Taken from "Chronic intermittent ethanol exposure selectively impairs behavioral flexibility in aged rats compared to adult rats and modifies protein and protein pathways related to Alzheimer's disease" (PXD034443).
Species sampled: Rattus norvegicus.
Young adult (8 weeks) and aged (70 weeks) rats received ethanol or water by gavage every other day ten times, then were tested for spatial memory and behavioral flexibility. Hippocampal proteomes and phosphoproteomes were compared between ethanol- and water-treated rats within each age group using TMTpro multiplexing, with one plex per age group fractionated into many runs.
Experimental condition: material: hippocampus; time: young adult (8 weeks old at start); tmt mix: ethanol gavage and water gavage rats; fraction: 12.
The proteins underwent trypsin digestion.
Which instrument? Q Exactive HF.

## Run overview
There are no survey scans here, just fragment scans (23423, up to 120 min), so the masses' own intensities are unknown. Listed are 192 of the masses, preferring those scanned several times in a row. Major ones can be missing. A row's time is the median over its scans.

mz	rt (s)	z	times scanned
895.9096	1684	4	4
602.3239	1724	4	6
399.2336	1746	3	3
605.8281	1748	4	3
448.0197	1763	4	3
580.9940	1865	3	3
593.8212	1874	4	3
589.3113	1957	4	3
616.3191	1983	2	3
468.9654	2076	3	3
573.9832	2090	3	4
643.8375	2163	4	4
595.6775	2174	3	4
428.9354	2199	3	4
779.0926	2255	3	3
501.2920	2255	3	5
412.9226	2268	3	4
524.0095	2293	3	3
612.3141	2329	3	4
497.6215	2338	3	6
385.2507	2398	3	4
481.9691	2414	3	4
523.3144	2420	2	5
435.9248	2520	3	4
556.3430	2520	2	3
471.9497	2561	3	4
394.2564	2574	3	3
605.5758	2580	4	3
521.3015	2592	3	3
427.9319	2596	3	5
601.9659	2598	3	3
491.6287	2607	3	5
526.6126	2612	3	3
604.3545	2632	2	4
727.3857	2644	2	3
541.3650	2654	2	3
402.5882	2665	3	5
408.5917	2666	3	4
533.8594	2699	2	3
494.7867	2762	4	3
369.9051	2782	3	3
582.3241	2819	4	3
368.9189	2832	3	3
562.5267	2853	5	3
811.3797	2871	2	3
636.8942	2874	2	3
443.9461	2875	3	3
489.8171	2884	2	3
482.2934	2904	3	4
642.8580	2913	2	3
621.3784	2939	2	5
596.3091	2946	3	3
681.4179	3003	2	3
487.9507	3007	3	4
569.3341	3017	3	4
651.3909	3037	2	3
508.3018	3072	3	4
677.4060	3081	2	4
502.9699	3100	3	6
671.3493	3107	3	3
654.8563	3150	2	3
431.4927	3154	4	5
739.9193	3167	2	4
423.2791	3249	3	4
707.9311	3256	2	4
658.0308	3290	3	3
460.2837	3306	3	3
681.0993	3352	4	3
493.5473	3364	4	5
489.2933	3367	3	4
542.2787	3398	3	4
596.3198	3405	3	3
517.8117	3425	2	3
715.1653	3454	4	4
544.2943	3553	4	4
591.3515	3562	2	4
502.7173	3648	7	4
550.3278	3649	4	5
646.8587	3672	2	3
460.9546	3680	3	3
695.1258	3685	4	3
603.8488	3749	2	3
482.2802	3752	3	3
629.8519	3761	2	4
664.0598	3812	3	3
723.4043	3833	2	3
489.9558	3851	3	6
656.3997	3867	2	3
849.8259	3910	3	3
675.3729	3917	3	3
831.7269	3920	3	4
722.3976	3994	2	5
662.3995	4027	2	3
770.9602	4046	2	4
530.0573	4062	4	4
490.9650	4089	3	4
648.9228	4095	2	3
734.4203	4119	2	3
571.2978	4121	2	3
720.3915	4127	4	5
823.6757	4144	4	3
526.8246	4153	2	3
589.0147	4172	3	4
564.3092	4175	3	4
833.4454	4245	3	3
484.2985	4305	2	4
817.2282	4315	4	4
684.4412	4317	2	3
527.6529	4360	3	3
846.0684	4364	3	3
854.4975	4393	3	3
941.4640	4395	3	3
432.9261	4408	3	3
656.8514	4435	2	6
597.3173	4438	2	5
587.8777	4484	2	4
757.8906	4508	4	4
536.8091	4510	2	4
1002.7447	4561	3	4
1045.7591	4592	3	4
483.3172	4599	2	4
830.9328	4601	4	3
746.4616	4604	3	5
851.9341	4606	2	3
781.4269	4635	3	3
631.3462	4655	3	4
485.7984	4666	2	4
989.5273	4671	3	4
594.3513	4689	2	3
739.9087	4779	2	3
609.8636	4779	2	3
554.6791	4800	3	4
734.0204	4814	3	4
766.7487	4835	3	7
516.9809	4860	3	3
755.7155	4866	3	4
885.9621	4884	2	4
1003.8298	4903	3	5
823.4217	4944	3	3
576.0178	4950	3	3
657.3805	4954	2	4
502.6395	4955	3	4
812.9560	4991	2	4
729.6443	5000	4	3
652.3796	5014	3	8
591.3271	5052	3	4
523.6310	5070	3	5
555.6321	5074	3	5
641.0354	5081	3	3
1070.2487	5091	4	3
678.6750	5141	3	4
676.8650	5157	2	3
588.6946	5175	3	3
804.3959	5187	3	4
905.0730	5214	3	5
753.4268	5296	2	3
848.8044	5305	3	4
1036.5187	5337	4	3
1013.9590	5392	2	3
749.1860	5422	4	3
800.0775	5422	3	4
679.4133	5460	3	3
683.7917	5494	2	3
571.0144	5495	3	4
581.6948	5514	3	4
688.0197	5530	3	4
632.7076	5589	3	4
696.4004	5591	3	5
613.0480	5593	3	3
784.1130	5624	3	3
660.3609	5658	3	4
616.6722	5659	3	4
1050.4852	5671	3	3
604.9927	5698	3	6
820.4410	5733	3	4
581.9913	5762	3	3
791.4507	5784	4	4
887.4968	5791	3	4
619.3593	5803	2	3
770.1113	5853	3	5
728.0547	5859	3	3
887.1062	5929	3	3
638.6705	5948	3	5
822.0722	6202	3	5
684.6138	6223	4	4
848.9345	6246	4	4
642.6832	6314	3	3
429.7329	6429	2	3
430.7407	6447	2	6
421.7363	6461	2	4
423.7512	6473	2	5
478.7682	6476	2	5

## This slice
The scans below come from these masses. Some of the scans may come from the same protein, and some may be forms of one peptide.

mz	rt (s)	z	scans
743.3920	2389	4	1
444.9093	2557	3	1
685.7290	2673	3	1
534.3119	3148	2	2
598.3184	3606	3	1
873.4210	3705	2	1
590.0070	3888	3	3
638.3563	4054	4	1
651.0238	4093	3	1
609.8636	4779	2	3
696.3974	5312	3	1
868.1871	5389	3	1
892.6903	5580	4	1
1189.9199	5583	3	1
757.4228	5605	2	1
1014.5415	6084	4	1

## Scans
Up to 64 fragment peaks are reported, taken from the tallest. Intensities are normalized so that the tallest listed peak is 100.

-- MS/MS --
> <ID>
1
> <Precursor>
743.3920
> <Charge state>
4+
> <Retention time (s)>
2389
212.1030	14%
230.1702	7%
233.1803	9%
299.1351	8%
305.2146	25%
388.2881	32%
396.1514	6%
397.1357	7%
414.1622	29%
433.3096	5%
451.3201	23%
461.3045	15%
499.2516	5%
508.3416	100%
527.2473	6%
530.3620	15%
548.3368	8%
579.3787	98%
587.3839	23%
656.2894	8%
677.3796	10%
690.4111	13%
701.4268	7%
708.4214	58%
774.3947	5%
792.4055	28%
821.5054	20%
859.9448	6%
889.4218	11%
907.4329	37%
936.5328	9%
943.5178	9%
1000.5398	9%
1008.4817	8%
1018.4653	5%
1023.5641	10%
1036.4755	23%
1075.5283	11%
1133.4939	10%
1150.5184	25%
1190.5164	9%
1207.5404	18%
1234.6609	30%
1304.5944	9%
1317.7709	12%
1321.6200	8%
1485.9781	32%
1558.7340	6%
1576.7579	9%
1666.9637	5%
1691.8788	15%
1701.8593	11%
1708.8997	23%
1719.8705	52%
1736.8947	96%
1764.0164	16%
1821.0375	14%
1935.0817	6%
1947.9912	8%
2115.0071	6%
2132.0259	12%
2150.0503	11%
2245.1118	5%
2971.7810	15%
Fragment ions: 212.1030 internal PN, 299.1351 internal PNS, 305.2146 tag ion, 414.1622 internal PNSD, 433.3096 b1, 451.3201 y1, 508.3416 y2, 527.2473 internal PNSDL, 530.3620 internal PK[TMTpro], 548.3368 b2, 579.3787 y3, 587.3839 internal GPK[TMTpro], 656.2894 internal PNSDLE, 677.3796 b3, 690.4111 y4-H2O, 701.4268 internal NGPK[TMTpro], 708.4214 y4, 774.3947 b4-H2O, 792.4055 b4, 821.5054 y5, 859.9448 b10-H2O²⁺, 889.4218 b5-H2O, 907.4329 b5, 936.5328 y6, 943.5178 internal PK[TMTpro]PNSD, 1008.4817 a6, 1018.4653 b6-H2O, 1023.5641 y7, 1036.4755 b6, 1075.5283 b14²⁺, 1133.4939 b7-NH3, 1150.5184 b7, 1190.5164 b8-NH3, 1207.5404 b8, 1234.6609 y9, 1304.5944 b9, 1666.9637 y10, 1708.8997 a10, 1719.8705 b10-NH3, 1736.8947 b10, 1764.0164 y11, 1821.0375 y12, 1935.0817 y13, 1947.9912 b12, 2132.0259 b14-H2O, 2150.0503 b14, 2245.1118 b15-H2O
Call: [TMTpro]-KDEDDENGPK[TMTpro]PNSDLEAGK[TMTpro], 0.70; alternatively K[TMTpro]DEDDENGPK[TMTpro]PNSDLEAGK[TMTpro], 0.25
From: Sodium channel protein type 2 subunit alpha (Scn2a, P04775)

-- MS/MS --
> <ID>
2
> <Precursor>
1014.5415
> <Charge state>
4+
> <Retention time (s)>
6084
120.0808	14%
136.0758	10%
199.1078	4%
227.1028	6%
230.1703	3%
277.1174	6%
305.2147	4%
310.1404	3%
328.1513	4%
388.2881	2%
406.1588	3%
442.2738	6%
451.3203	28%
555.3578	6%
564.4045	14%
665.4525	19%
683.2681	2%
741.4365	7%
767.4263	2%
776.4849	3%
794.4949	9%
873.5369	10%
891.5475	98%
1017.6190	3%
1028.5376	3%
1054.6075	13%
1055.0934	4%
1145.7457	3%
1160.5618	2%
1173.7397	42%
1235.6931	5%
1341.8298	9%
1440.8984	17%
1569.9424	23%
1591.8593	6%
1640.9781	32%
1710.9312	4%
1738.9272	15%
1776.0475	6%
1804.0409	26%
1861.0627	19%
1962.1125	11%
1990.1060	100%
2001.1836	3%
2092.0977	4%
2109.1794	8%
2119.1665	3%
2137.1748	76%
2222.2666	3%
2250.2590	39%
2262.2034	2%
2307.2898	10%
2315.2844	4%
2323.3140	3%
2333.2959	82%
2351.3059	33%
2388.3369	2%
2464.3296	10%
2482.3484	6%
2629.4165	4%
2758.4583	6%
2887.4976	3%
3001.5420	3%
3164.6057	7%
Fragment ions: 120.0808 imm(F), 136.0758 imm(Y), 199.1078 internal PE-CO, 227.1028 internal PE, 277.1174 internal EF, 305.2147 tag ion, 310.1404 internal PET-H2O, 328.1513 internal PET, 406.1588 internal FEE, 442.2738 b1, 451.3203 y1, 555.3578 b2, 564.4045 y2, 665.4525 y3, 741.4365 b3, 776.4849 y4-H2O, 794.4949 y4, 873.5369 y5-H2O, 891.5475 y5, 1054.6075 y6, 1145.7457 a4, 1173.7397 b4, 1341.8298 b6, 1440.8984 b7, 1569.9424 b8, 1640.9781 b9, 1776.0475 a10, 1804.0409 b10, 1861.0627 b11, 1962.1125 a12, 1990.1060 b12, 2109.1794 a13, 2119.1665 b13-H2O, 2137.1748 b13, 2222.2666 a14, 2250.2590 b14, 2323.3140 a15, 2333.2959 b15-H2O, 2351.3059 b15, 2464.3296 b16-H2O, 2482.3484 b16, 2629.4165 b17, 2758.4583 b18, 2887.4976 b19, 3001.5420 b20, 3164.6057 b21
Call: [TMTpro]-HLWK[TMTpro]PAVEAYGEFLTMFEENYPETLK[TMTpro], 0.99
From: SEC14-like protein 2 (Sec14l2, Q99MS0)

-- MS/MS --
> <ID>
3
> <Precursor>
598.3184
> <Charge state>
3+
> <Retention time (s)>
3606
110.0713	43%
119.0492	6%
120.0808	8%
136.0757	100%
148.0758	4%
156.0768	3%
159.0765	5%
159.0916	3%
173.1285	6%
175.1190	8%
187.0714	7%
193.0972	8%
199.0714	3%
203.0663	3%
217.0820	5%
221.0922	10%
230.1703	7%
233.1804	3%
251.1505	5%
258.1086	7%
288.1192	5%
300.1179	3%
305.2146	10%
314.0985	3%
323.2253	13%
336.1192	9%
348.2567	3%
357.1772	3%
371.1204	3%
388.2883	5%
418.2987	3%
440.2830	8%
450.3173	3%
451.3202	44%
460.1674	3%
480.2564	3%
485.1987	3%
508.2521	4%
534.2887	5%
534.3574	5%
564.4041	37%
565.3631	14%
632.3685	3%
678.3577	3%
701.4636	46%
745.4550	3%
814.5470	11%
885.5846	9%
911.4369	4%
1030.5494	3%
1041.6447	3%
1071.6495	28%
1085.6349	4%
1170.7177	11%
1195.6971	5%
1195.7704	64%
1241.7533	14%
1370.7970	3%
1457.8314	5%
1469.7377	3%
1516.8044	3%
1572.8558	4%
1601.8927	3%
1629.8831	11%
Fragment ions: 110.0713 imm(H), 136.0757 imm(Y), 159.0765 internal GE-CO, 187.0714 internal GE, 193.0972 a2, 199.0714 internal SE-H2O, 203.0663 internal DS, 217.0820 internal SE, 221.0922 b2, 251.1505 internal LH, 258.1086 internal GEA, 288.1192 internal SEA, 305.2146 tag ion, 336.1192 b3, 357.1772 internal EAVG, 451.3202 y1, 564.4041 y2, 701.4636 y3, 814.5470 y4, 885.5846 y5, 1071.6495 y7, 1170.7177 y8, 1241.7533 y9, 1370.7970 y10, 1457.8314 y11, 1572.8558 y12, 1629.8831 y13
Call: YGDSEAVGEALHLK[TMTpro], 0.99
From: Splicing factor, arginine/serine-rich 14 (Predicted) (Sugp2, A6KA71)

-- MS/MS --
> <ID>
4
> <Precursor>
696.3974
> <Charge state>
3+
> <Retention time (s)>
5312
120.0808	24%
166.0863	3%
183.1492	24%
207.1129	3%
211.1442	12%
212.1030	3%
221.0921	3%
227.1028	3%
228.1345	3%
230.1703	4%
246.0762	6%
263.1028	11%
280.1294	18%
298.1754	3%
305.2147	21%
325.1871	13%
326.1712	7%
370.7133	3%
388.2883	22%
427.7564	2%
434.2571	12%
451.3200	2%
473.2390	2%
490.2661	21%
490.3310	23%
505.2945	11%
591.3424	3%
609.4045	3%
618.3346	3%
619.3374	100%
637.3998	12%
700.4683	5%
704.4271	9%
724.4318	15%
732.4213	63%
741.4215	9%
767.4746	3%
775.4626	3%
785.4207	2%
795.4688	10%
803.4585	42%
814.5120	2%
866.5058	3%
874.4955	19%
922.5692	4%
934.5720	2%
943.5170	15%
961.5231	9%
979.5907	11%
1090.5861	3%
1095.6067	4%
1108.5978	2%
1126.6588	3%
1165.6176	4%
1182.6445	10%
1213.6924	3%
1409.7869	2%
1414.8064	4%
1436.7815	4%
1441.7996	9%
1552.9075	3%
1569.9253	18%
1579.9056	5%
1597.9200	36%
Fragment ions: 120.0808 imm(F), 166.0863 y1, 183.1492 internal PI-CO, 211.1442 internal PI, 228.1345 internal NL, 263.1028 y2-NH3, 280.1294 y2, 305.2147 tag ion, 325.1871 internal PIN, 434.2571 b1, 473.2390 y4-NH3, 490.2661 y4, 490.3310 internal GK[TMTpro], 505.2945 b2, 591.3424 a3, 619.3374 b3, 637.3998 internal FGK[TMTpro], 700.4683 internal GK[TMTpro]PI, 704.4271 a4, 724.4318 internal SFGK[TMTpro], 732.4213 b4, 775.4626 a5, 803.4585 b5, 874.4955 b6, 922.5692 y5, 943.5170 b7-H2O, 961.5231 b7, 979.5907 y6, 1090.5861 b8-H2O, 1108.5978 b8, 1126.6588 y7, 1165.6176 b9, 1213.6924 y8, 1569.9253 a10, 1579.9056 b10-H2O, 1597.9200 b10
Call: [TMTpro]-EANLAASFGK[TMTpro]PINF, 0.99
From: Dihydrolipoyl dehydrogenase, mitochondrial (Dld, Q6P6R2)

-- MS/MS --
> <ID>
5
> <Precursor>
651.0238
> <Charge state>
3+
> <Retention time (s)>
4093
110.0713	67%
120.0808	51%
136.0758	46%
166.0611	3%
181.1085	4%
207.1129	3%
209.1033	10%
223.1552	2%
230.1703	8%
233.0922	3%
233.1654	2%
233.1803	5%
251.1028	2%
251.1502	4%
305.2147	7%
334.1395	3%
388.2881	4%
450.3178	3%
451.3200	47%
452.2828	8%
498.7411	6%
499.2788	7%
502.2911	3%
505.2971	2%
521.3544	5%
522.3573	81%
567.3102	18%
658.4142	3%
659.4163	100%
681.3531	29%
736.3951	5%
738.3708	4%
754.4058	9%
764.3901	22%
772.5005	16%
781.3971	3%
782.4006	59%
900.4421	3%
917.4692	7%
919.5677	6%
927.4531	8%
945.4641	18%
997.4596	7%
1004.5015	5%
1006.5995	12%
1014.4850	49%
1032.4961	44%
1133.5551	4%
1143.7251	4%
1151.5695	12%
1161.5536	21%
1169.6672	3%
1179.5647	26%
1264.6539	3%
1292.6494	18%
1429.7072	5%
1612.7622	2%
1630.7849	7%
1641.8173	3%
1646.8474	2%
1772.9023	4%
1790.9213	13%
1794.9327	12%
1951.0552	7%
Fragment ions: 110.0713 imm(H), 120.0808 imm(F), 136.0758 imm(Y), 181.1085 internal HA-CO, 209.1033 internal HA, 223.1552 internal IH-CO, 233.0922 internal YS-H2O, 251.1028 internal YS, 251.1502 internal IH, 305.2147 tag ion, 451.3200 y1, 452.2828 b1, 522.3573 y2, 567.3102 b2, 659.4163 y3, 681.3531 b3, 754.4058 a4, 764.3901 b4-H2O, 772.5005 y4, 782.4006 b4, 917.4692 a5, 919.5677 y5, 927.4531 b5-H2O, 945.4641 b5, 1004.5015 a6, 1006.5995 y6, 1014.4850 b6-H2O, 1032.4961 b6, 1151.5695 a7, 1161.5536 b7-H2O, 1169.6672 y7, 1179.5647 b7, 1264.6539 a8, 1292.6494 b8, 1429.7072 b9, 1951.0552 prec
Call: [TMTpro]-FDNTYSFIHAK[TMTpro], 0.99
From: SEC14-like protein 2 (Sec14l2, Q99MS0)

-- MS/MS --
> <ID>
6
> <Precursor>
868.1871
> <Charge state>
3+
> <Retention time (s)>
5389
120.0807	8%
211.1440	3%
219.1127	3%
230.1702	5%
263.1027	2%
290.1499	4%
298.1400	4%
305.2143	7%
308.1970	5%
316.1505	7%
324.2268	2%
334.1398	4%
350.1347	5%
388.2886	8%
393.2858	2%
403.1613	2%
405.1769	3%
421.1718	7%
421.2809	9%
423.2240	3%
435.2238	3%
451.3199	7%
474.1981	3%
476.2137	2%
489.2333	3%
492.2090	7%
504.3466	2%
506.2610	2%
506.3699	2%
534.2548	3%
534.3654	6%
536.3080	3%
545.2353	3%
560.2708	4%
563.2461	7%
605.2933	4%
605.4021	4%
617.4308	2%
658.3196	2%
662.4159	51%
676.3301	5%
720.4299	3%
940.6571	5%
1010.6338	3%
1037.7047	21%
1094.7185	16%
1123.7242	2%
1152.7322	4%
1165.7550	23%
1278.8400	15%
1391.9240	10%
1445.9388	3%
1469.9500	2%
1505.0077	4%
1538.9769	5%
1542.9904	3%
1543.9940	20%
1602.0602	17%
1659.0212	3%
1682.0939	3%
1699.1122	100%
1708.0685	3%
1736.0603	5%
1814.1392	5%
Fragment ions: 120.0807 imm(F), 211.1440 internal PL, 219.1127 internal FA, 263.1027 internal DF, 290.1499 internal FAA, 298.1400 b3-H2O, 305.2143 tag ion, 308.1970 internal PPL, 316.1505 b3, 324.2268 internal PLL, 334.1398 internal DFA, 350.1347 internal SDF, 405.1769 internal DFAA, 421.1718 internal SDFA, 421.2809 internal PPLL, 423.2240 internal LDPP, 451.3199 y1, 504.3466 internal AK[TMTpro], 506.2610 a5, 534.2548 b5, 534.3654 internal PPLLI, 605.2933 b6, 605.4021 internal PPLLIA, 617.4308 internal IAK[TMTpro], 658.3196 b7-H2O, 662.4159 y3, 676.3301 b7, 940.6571 internal PLLIAK[TMTpro], 1094.7185 y4, 1165.7550 y5, 1278.8400 y6, 1391.9240 y7, 1505.0077 y8, 1602.0602 y9, 1682.0939 y10-NH3, 1699.1122 y10, 1814.1392 y11
Call: LSDFAAALDPPLLIAK[TMTpro]PNK[TMTpro], 0.99
From: Sodium channel protein type 2 subunit alpha (Scn2a, P04775) (or a close relative)

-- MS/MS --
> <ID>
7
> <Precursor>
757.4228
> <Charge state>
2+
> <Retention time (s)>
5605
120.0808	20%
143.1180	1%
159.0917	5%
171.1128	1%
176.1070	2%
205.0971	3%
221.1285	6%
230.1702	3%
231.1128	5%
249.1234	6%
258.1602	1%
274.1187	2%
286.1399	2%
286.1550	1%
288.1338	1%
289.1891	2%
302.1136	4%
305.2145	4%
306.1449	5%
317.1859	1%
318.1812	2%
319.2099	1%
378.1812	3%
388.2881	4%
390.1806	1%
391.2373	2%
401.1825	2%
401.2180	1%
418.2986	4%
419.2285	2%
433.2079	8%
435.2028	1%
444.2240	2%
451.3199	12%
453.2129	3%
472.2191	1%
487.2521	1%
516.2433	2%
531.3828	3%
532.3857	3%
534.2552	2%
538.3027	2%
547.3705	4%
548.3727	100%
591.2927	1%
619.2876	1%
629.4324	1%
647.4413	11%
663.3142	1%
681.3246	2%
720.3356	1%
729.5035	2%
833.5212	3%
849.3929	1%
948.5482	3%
Fragment ions: 120.0808 imm(F), 143.1180 internal GL-CO, 159.0917 imm(W), 171.1128 internal GL, 205.0971 internal FG, 221.1285 a2, 231.1128 b2-H2O, 249.1234 b2, 258.1602 internal WV-CO, 274.1187 internal DW-CO, 286.1399 internal GLD, 286.1550 internal WV, 288.1338 internal TFG-H2O, 302.1136 internal DW, 305.2145 tag ion, 306.1449 internal TFG, 318.1812 internal FGL, 378.1812 b3-H2O, 401.1825 internal DWV, 419.2285 internal TFGL, 433.2079 internal FGLD, 435.2028 b4-H2O, 451.3199 y1, 453.2129 b4, 472.2191 internal GLDW, 548.3727 y2, 629.4324 y3-H2O, 647.4413 y3, 663.3142 b6-H2O, 681.3246 b6, 833.5212 y4, 849.3929 b7-H2O, 948.5482 y5
Call: FTFGLDWVPK[TMTpro], 0.99
From: Ubiquitin carboxyl-terminal hydrolase (Usp5, A6ILL7)

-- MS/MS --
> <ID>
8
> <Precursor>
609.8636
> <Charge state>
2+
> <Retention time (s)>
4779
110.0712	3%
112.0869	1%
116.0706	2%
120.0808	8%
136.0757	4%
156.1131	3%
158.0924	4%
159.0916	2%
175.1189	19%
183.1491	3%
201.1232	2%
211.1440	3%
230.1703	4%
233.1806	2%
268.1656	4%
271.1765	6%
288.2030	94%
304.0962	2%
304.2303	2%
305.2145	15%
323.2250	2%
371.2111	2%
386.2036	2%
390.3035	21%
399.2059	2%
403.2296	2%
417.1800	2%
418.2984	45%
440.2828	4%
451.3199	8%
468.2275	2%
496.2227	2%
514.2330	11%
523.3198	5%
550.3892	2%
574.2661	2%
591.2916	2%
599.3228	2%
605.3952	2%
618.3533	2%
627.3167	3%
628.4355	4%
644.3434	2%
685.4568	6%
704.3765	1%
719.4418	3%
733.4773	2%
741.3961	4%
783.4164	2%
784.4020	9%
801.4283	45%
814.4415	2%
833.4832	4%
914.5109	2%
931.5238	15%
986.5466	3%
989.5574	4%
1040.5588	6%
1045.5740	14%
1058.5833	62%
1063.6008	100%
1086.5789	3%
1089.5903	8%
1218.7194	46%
Fragment ions: 112.0869 imm(R-NH3), 158.0924 y1-NH3, 175.1189 y1, 183.1491 internal PL-CO, 211.1440 internal PL, 268.1656 internal PLG, 271.1765 y2-NH3, 288.2030 y2, 304.0962 internal GMD, 305.2145 tag ion, 386.2036 y3-NH3, 390.3035 a1, 399.2059 internal PLGM, 403.2296 y3, 417.1800 internal LGMD, 418.2984 b1, 514.2330 internal PLGMD, 574.2661 y5-NH3, 591.2916 y5, 627.3167 internal PLGMDL, 628.4355 b3, 685.4568 b4, 704.3765 y6, 783.4164 y7-H2O, 784.4020 y7-NH3, 801.4283 y7, 931.5238 b6, 1218.7194 prec
Call: [TMTpro]-IPLGMDLR, 0.99
From: Splicing factor, arginine/serine-rich 14 (Predicted) (Sugp2, A6KA71)

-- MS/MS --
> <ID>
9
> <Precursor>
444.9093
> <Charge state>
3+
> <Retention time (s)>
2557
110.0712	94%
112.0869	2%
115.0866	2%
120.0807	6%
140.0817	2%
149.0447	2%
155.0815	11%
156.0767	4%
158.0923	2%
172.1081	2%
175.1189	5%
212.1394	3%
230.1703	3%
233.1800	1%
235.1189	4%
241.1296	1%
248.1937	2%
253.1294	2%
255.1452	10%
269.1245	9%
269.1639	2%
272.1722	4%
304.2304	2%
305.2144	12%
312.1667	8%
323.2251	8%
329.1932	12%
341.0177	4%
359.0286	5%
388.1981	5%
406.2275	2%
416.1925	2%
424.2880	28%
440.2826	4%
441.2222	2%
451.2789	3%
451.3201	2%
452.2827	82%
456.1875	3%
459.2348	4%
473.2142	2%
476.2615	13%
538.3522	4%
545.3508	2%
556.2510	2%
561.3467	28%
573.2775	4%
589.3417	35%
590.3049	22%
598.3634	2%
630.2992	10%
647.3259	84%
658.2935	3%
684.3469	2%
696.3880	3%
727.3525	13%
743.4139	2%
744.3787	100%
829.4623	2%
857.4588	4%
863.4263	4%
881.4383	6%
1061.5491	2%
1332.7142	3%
Fragment ions: 110.0712 imm(H), 112.0869 imm(R-NH3), 120.0807 imm(F), 155.0815 internal PG, 158.0923 y1-NH3, 175.1189 y1, 235.1189 internal HP, 255.1452 y2-NH3, 269.1245 internal PGN, 272.1722 y2, 305.2144 tag ion, 312.1667 y3-NH3, 329.1932 y3, 416.1925 internal PGNF, 424.2880 a1, 441.2222 y8²⁺, 452.2827 b1, 459.2348 y4-NH3, 473.2142 internal PGNFG, 476.2615 y4, 561.3467 a2, 573.2775 y5-NH3, 589.3417 b2, 590.3049 y5, 630.2992 y6-NH3, 647.3259 y6, 727.3525 y7-NH3, 743.4139 b4, 744.3787 y7, 829.4623 a5, 857.4588 b5, 881.4383 y8, 1061.5491 b7, 1332.7142 prec
Call: [TMTpro]-FHPGNFGPR, 0.99
From: Small ribosomal subunit protein mS25 (Mrps25, Q4QR80)

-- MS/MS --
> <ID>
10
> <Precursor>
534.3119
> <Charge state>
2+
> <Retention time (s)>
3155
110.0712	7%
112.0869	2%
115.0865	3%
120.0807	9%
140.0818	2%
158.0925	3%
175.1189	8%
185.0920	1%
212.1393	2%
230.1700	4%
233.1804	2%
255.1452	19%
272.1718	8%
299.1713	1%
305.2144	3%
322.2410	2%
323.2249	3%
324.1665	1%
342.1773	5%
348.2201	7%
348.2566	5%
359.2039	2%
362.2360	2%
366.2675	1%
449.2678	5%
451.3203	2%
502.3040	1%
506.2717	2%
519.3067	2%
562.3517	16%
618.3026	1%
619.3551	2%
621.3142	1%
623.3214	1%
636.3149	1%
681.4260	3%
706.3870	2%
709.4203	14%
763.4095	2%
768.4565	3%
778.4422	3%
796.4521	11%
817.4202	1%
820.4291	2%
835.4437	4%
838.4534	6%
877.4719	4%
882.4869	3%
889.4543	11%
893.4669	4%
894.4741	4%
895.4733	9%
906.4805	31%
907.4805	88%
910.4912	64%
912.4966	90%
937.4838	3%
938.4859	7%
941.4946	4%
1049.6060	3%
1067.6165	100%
Fragment ions: 112.0869 imm(R-NH3), 120.0807 imm(F), 158.0925 y1-NH3, 175.1189 y1, 255.1452 y2-NH3, 272.1718 y2, 305.2144 tag ion, 342.1773 y3-NH3, 359.2039 y3, 362.2360 b1, 449.2678 b2, 506.2717 y4, 562.3517 b3, 619.3551 y5, 681.4260 a4, 706.3870 y6, 709.4203 b4, 768.4565 a5, 778.4422 b5-H2O, 796.4521 b5, 1067.6165 prec
Call: [TMTpro]-GSLFSPR, 0.99
From: Sodium channel protein type 2 subunit alpha (Scn2a, P04775) (or a close relative)

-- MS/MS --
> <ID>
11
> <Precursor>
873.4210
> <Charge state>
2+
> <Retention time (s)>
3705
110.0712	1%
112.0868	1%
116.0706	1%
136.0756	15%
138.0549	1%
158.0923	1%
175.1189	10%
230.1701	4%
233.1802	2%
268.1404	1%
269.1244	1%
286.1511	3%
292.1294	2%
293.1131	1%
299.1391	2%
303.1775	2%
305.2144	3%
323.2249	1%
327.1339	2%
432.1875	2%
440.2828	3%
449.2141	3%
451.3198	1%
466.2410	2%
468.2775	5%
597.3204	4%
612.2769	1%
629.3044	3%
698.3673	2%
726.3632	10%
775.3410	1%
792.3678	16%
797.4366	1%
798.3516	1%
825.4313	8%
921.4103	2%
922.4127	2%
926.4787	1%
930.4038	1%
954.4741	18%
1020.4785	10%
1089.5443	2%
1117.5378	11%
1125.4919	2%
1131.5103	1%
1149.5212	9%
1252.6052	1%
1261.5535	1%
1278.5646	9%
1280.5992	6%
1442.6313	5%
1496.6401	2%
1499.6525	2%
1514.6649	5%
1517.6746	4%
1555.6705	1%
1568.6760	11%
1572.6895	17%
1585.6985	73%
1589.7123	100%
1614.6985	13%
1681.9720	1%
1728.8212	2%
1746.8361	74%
Fragment ions: 112.0868 imm(R-NH3), 136.0756 imm(Y), 158.0923 y1-NH3, 175.1189 y1, 286.1511 y2-NH3, 303.1775 y2, 305.2144 tag ion, 440.2828 a1, 449.2141 y3-NH3, 466.2410 y3, 468.2775 b1, 597.3204 b2, 612.2769 y4-NH3, 629.3044 y4, 698.3673 a3, 726.3632 b3, 775.3410 y5-NH3, 792.3678 y5, 797.4366 a4, 825.4313 b4, 921.4103 y6, 926.4787 a5, 954.4741 b5, 1020.4785 y7, 1089.5443 a6, 1117.5378 b6, 1131.5103 y8-H2O, 1149.5212 y8, 1252.6052 a7, 1278.5646 y9, 1280.5992 b7
Call: [TMTpro]-YEEVEYYYQR, 0.99
From: Kinesin light chain 1 (Klc1, P37285)

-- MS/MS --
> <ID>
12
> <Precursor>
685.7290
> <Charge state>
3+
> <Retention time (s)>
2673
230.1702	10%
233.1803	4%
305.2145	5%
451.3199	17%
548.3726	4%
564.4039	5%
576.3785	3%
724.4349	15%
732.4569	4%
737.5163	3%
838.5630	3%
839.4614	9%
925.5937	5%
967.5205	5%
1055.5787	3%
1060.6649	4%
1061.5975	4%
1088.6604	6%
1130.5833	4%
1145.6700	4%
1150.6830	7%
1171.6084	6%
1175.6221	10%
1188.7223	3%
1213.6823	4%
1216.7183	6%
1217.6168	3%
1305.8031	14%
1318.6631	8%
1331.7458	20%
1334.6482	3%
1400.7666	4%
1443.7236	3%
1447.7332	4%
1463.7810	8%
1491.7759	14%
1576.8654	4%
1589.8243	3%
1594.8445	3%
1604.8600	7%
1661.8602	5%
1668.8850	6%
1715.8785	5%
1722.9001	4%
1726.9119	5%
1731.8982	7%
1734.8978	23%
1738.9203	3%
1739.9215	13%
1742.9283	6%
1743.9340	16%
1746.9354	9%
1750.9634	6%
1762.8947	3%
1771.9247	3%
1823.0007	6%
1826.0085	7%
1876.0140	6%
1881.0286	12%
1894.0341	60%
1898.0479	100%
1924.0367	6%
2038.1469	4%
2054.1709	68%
Fragment ions: 305.2145 tag ion, 451.3199 y1, 564.4039 y2, 724.4349 y3, 737.5163 b1, 838.5630 b2, 839.4614 y4, 925.5937 b3, 967.5205 y5, 1060.6649 a4, 1088.6604 b4, 1130.5833 y6, 1188.7223 a5, 1216.7183 b5, 1217.6168 y7, 1318.6631 y8, 1331.7458 b6, 1463.7810 a7, 1491.7759 b7, 1576.8654 a8, 1604.8600 b8
Call: [TMTpro]-K[TMTpro]TSYQDC[Carbamidomethyl]IK[TMTpro], 0.99
From: Serotransferrin (Tf, P12346)

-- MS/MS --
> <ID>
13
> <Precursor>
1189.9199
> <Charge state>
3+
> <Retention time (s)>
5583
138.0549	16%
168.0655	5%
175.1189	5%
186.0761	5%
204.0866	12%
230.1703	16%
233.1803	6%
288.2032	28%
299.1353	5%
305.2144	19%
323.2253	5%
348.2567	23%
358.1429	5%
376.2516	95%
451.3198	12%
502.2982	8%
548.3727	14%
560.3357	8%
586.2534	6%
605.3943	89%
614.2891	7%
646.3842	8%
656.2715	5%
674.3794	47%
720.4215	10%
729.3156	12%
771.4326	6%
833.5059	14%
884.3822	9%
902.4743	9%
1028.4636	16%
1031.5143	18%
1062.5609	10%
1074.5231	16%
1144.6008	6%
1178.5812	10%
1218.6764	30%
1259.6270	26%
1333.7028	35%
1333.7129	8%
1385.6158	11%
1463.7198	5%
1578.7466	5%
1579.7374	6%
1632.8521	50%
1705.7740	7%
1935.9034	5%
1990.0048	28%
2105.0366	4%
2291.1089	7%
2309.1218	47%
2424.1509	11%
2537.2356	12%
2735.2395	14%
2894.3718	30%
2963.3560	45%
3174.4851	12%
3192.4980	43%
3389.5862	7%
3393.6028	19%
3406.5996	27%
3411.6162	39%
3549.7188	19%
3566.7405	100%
Fragment ions: 299.1353 internal PSN, 305.2144 tag ion, 348.2567 a1, 358.1429 internal PME, 376.2516 b1, 451.3198 y1, 548.3727 y2, 560.3357 b3, 586.2534 internal PMELD, 605.3943 y3, 646.3842 a4, 656.2715 internal PSNPME, 674.3794 b4, 720.4215 y4, 771.4326 b5, 833.5059 y5, 902.4743 b6, 1031.5143 b7, 1144.6008 b8, 1218.6764 y8, 1259.6270 b9, 1333.7028 y9, 1463.7198 b11, 1578.7466 b12, 1579.7374 b12 isotope, 1632.8521 y12, 1935.9034 b15, 1990.0048 y15, 2105.0366 y16, 2291.1089 y18-H2O, 2309.1218 y18, 2424.1509 y19, 2537.2356 y20, 2735.2395 b22, 2894.3718 y23, 2963.3560 b24, 3174.4851 y26-H2O, 3192.4980 y26
Call: [TMTpro]-APSNPMELDGFDLEDALDDRNDLDGPK[TMTpro], 0.99
From: CD99 antigen-like protein 2 (Cd99l4, A0ABK0LJB7)

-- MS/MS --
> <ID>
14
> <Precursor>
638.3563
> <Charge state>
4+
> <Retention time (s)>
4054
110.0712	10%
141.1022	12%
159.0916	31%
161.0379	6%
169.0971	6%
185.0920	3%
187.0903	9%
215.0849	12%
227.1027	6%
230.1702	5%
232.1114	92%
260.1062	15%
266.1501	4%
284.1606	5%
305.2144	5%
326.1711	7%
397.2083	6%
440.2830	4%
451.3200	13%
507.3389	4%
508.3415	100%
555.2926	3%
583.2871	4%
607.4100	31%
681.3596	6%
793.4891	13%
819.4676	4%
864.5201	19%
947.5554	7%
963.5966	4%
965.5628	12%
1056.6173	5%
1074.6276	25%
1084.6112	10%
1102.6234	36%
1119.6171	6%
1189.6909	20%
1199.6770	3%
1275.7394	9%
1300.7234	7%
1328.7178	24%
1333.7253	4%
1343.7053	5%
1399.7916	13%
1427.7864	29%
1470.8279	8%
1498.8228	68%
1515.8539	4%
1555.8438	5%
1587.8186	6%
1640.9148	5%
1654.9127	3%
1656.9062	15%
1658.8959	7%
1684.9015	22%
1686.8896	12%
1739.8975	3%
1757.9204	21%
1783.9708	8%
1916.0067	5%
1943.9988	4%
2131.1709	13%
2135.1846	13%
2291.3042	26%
Fragment ions: 110.0712 imm(H), 159.0916 imm(W), 266.1501 internal VPS-H2O, 284.1606 internal VPS, 305.2144 tag ion, 326.1711 internal PEV, 397.2083 internal PEVA, 451.3200 y1, 508.3415 y2, 583.2871 internal PEVAW, 607.4100 y3, 681.3596 b9²⁺, 793.4891 y4, 864.5201 y5, 963.5966 y6, 1074.6276 y7-H2O, 1189.6909 y8, 1343.7053 b9-H2O, 1427.7864 y10, 1587.8186 b11, 1658.8959 a12, 1686.8896 b12, 1739.8975 b13-H2O, 1757.9204 b13, 1916.0067 a14, 1943.9988 b14
Call: [TMTpro]-C[Carbamidomethyl]VPSVIYTHPEVAWVGK[TMTpro], 0.99
From: Dihydrolipoyl dehydrogenase, mitochondrial (Dld, Q6P6R2)

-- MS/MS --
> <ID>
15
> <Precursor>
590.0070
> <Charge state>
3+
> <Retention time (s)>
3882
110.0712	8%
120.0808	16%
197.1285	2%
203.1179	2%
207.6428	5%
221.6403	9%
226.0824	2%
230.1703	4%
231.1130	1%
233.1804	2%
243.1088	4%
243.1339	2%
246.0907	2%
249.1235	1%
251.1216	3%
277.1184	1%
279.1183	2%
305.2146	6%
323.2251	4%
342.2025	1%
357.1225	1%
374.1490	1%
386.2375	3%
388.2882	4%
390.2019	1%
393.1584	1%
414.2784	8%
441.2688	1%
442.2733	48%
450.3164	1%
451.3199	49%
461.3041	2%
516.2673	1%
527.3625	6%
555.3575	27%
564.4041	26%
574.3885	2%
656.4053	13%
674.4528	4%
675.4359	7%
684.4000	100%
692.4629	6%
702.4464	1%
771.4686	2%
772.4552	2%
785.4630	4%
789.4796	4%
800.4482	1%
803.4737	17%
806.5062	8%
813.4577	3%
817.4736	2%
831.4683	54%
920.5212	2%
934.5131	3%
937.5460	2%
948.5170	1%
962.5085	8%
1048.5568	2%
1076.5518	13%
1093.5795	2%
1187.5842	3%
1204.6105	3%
Fragment ions: 110.0712 imm(H), 120.0808 imm(F), 221.6403 b1²⁺, 243.1088 internal NQ, 243.1339 internal LE, 246.0907 internal MN, 249.1235 internal EF-CO, 251.1216 internal FM-CO, 277.1184 internal EF, 279.1183 internal FM, 305.2146 tag ion, 374.1490 internal MNQ, 390.2019 internal LEF, 393.1584 internal FMN, 414.2784 a1, 442.2733 b1, 451.3199 y1, 527.3625 a2, 555.3575 b2, 564.4041 y2, 656.4053 a3, 674.4528 y3-H2O, 675.4359 y3-NH3, 684.4000 b3, 692.4629 y3, 789.4796 y4-NH3, 803.4737 a4, 806.5062 y4, 813.4577 b4-H2O, 831.4683 b4, 920.5212 y5-NH3, 934.5131 a5, 937.5460 y5, 962.5085 b5, 1048.5568 a6, 1076.5518 b6, 1187.5842 b7-NH3, 1204.6105 b7
Call: [TMTpro]-HLEFMNQLK[TMTpro], 0.99
From: Kinesin light chain 1 (Klc1, P37285)

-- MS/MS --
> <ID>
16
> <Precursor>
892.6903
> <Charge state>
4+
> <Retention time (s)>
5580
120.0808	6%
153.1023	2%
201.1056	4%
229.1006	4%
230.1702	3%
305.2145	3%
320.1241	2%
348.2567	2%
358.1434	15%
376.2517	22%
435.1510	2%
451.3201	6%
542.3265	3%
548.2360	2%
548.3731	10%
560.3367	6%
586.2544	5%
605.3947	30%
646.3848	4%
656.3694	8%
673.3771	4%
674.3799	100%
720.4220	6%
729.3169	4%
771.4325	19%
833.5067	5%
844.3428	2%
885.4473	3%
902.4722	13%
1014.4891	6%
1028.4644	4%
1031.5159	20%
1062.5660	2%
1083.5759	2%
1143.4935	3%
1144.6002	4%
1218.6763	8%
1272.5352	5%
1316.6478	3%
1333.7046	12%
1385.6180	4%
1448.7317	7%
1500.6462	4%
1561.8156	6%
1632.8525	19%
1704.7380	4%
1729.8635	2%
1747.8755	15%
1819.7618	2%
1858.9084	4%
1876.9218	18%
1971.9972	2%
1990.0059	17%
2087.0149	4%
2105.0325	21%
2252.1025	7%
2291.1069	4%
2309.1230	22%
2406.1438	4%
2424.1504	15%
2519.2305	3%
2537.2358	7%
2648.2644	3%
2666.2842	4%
Same neutral mass as scan 13, in a different charge state and at about the same time. Recurring here: that scan's y8, y9, y12, y15, y16, y18, y19 and y20.
Fragment ions: 120.0808 imm(F), 201.1056 internal PM-CO, 229.1006 internal PM, 305.2145 tag ion, 320.1241 internal DGF, 348.2567 a1, 358.1434 internal PME, 376.2517 b1, 435.1510 internal DGFD, 451.3201 y1, 542.3265 b3-H2O, 548.3731 y2, 560.3367 b3, 586.2544 internal PMELD, 605.3947 y3, 646.3848 a4, 656.3694 b4-H2O, 674.3799 b4, 720.4220 y4, 771.4325 b5, 833.5067 y5, 885.4473 b6-NH3, 902.4722 b6, 1014.4891 b7-NH3, 1031.5159 b7, 1062.5660 y7, 1144.6002 b8, 1218.6763 y8, 1316.6478 b10, 1333.7046 y9, 1448.7317 y10, 1561.8156 y11, 1632.8525 y12, 1729.8635 y13-H2O, 1747.8755 y13, 1858.9084 y14-H2O, 1876.9218 y14, 1971.9972 y15-H2O, 1990.0059 y15, 2087.0149 y16-H2O, 2105.0325 y16, 2252.1025 y17, 2291.1069 y18-H2O, 2309.1230 y18, 2406.1438 y19-H2O, 2424.1504 y19, 2519.2305 y20-H2O, 2537.2358 y20, 2648.2644 y21-H2O, 2666.2842 y21
Call: [TMTpro]-APSNPMELDGFDLEDALDDRNDLDGPK[TMTpro], 0.99
From: CD99 antigen-like protein 2 (Cd99l4, A0ABK0LJB7)

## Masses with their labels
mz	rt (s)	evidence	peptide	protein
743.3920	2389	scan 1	[TMTpro]-KDEDDENGPK[TMTpro]PNSDLEAGK[TMTpro] (site uncertain)	Scn2a
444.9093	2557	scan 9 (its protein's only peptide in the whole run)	[TMTpro]-FHPGNFGPR	Mrps25 (rests on one peptide)
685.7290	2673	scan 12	[TMTpro]-K[TMTpro]TSYQDC[Carbamidomethyl]IK[TMTpro]	Tf
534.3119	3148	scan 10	[TMTpro]-GSLFSPR	Scn2a (or a close relative)
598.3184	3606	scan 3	YGDSEAVGEALHLK[TMTpro]	Sugp2
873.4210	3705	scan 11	[TMTpro]-YEEVEYYYQR	Klc1
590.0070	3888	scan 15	[TMTpro]-HLEFMNQLK[TMTpro]	Klc1
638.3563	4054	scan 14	[TMTpro]-C[Carbamidomethyl]VPSVIYTHPEVAWVGK[TMTpro]	Dld
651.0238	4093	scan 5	[TMTpro]-FDNTYSFIHAK[TMTpro]	Sec14l2
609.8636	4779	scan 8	[TMTpro]-IPLGMDLR	Sugp2
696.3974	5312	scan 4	[TMTpro]-EANLAASFGK[TMTpro]PINF	Dld
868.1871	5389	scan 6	LSDFAAALDPPLLIAK[TMTpro]PNK[TMTpro]	Scn2a (or a close relative)
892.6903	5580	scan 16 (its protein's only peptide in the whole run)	[TMTpro]-APSNPMELDGFDLEDALDDRNDLDGPK[TMTpro]	Cd99l4 (rests on one peptide)
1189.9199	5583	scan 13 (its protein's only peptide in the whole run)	[TMTpro]-APSNPMELDGFDLEDALDDRNDLDGPK[TMTpro]	Cd99l4 (rests on one peptide)
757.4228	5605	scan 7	FTFGLDWVPK[TMTpro]	Usp5
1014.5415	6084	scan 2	[TMTpro]-HLWK[TMTpro]PAVEAYGEFLTMFEENYPETLK[TMTpro]	Sec14l2

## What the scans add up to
- Scans 1, 6 and 10: 3 peptides of Sodium channel protein type 2 subunit alpha (Scn2a, P04775). These scans cover residues 42-60, 564-570 and 1818-1836 of its 2005 residues. 2 of the peptides could also come from a close relative.
- Scans 2 and 5: 2 peptides of SEC14-like protein 2 (Sec14l2, Q99MS0). These scans cover residues 162-187 and 365-375 of its 403 residues.
- Scans 3 and 8: 2 peptides of Splicing factor, arginine/serine-rich 14 (Predicted) (Sugp2, A6KA71). These scans cover residues 22-35 and 288-295 of its 1068 residues.
- Scans 4 and 14: 2 peptides of Dihydrolipoyl dehydrogenase, mitochondrial (Dld, Q6P6R2). These scans cover residues 388-404 and 496-509 of its 509 residues.
- Scans 11 and 15: 2 peptides of Kinesin light chain 1 (Klc1, P37285). These scans cover residues 147-155 and 355-364 of its 560 residues.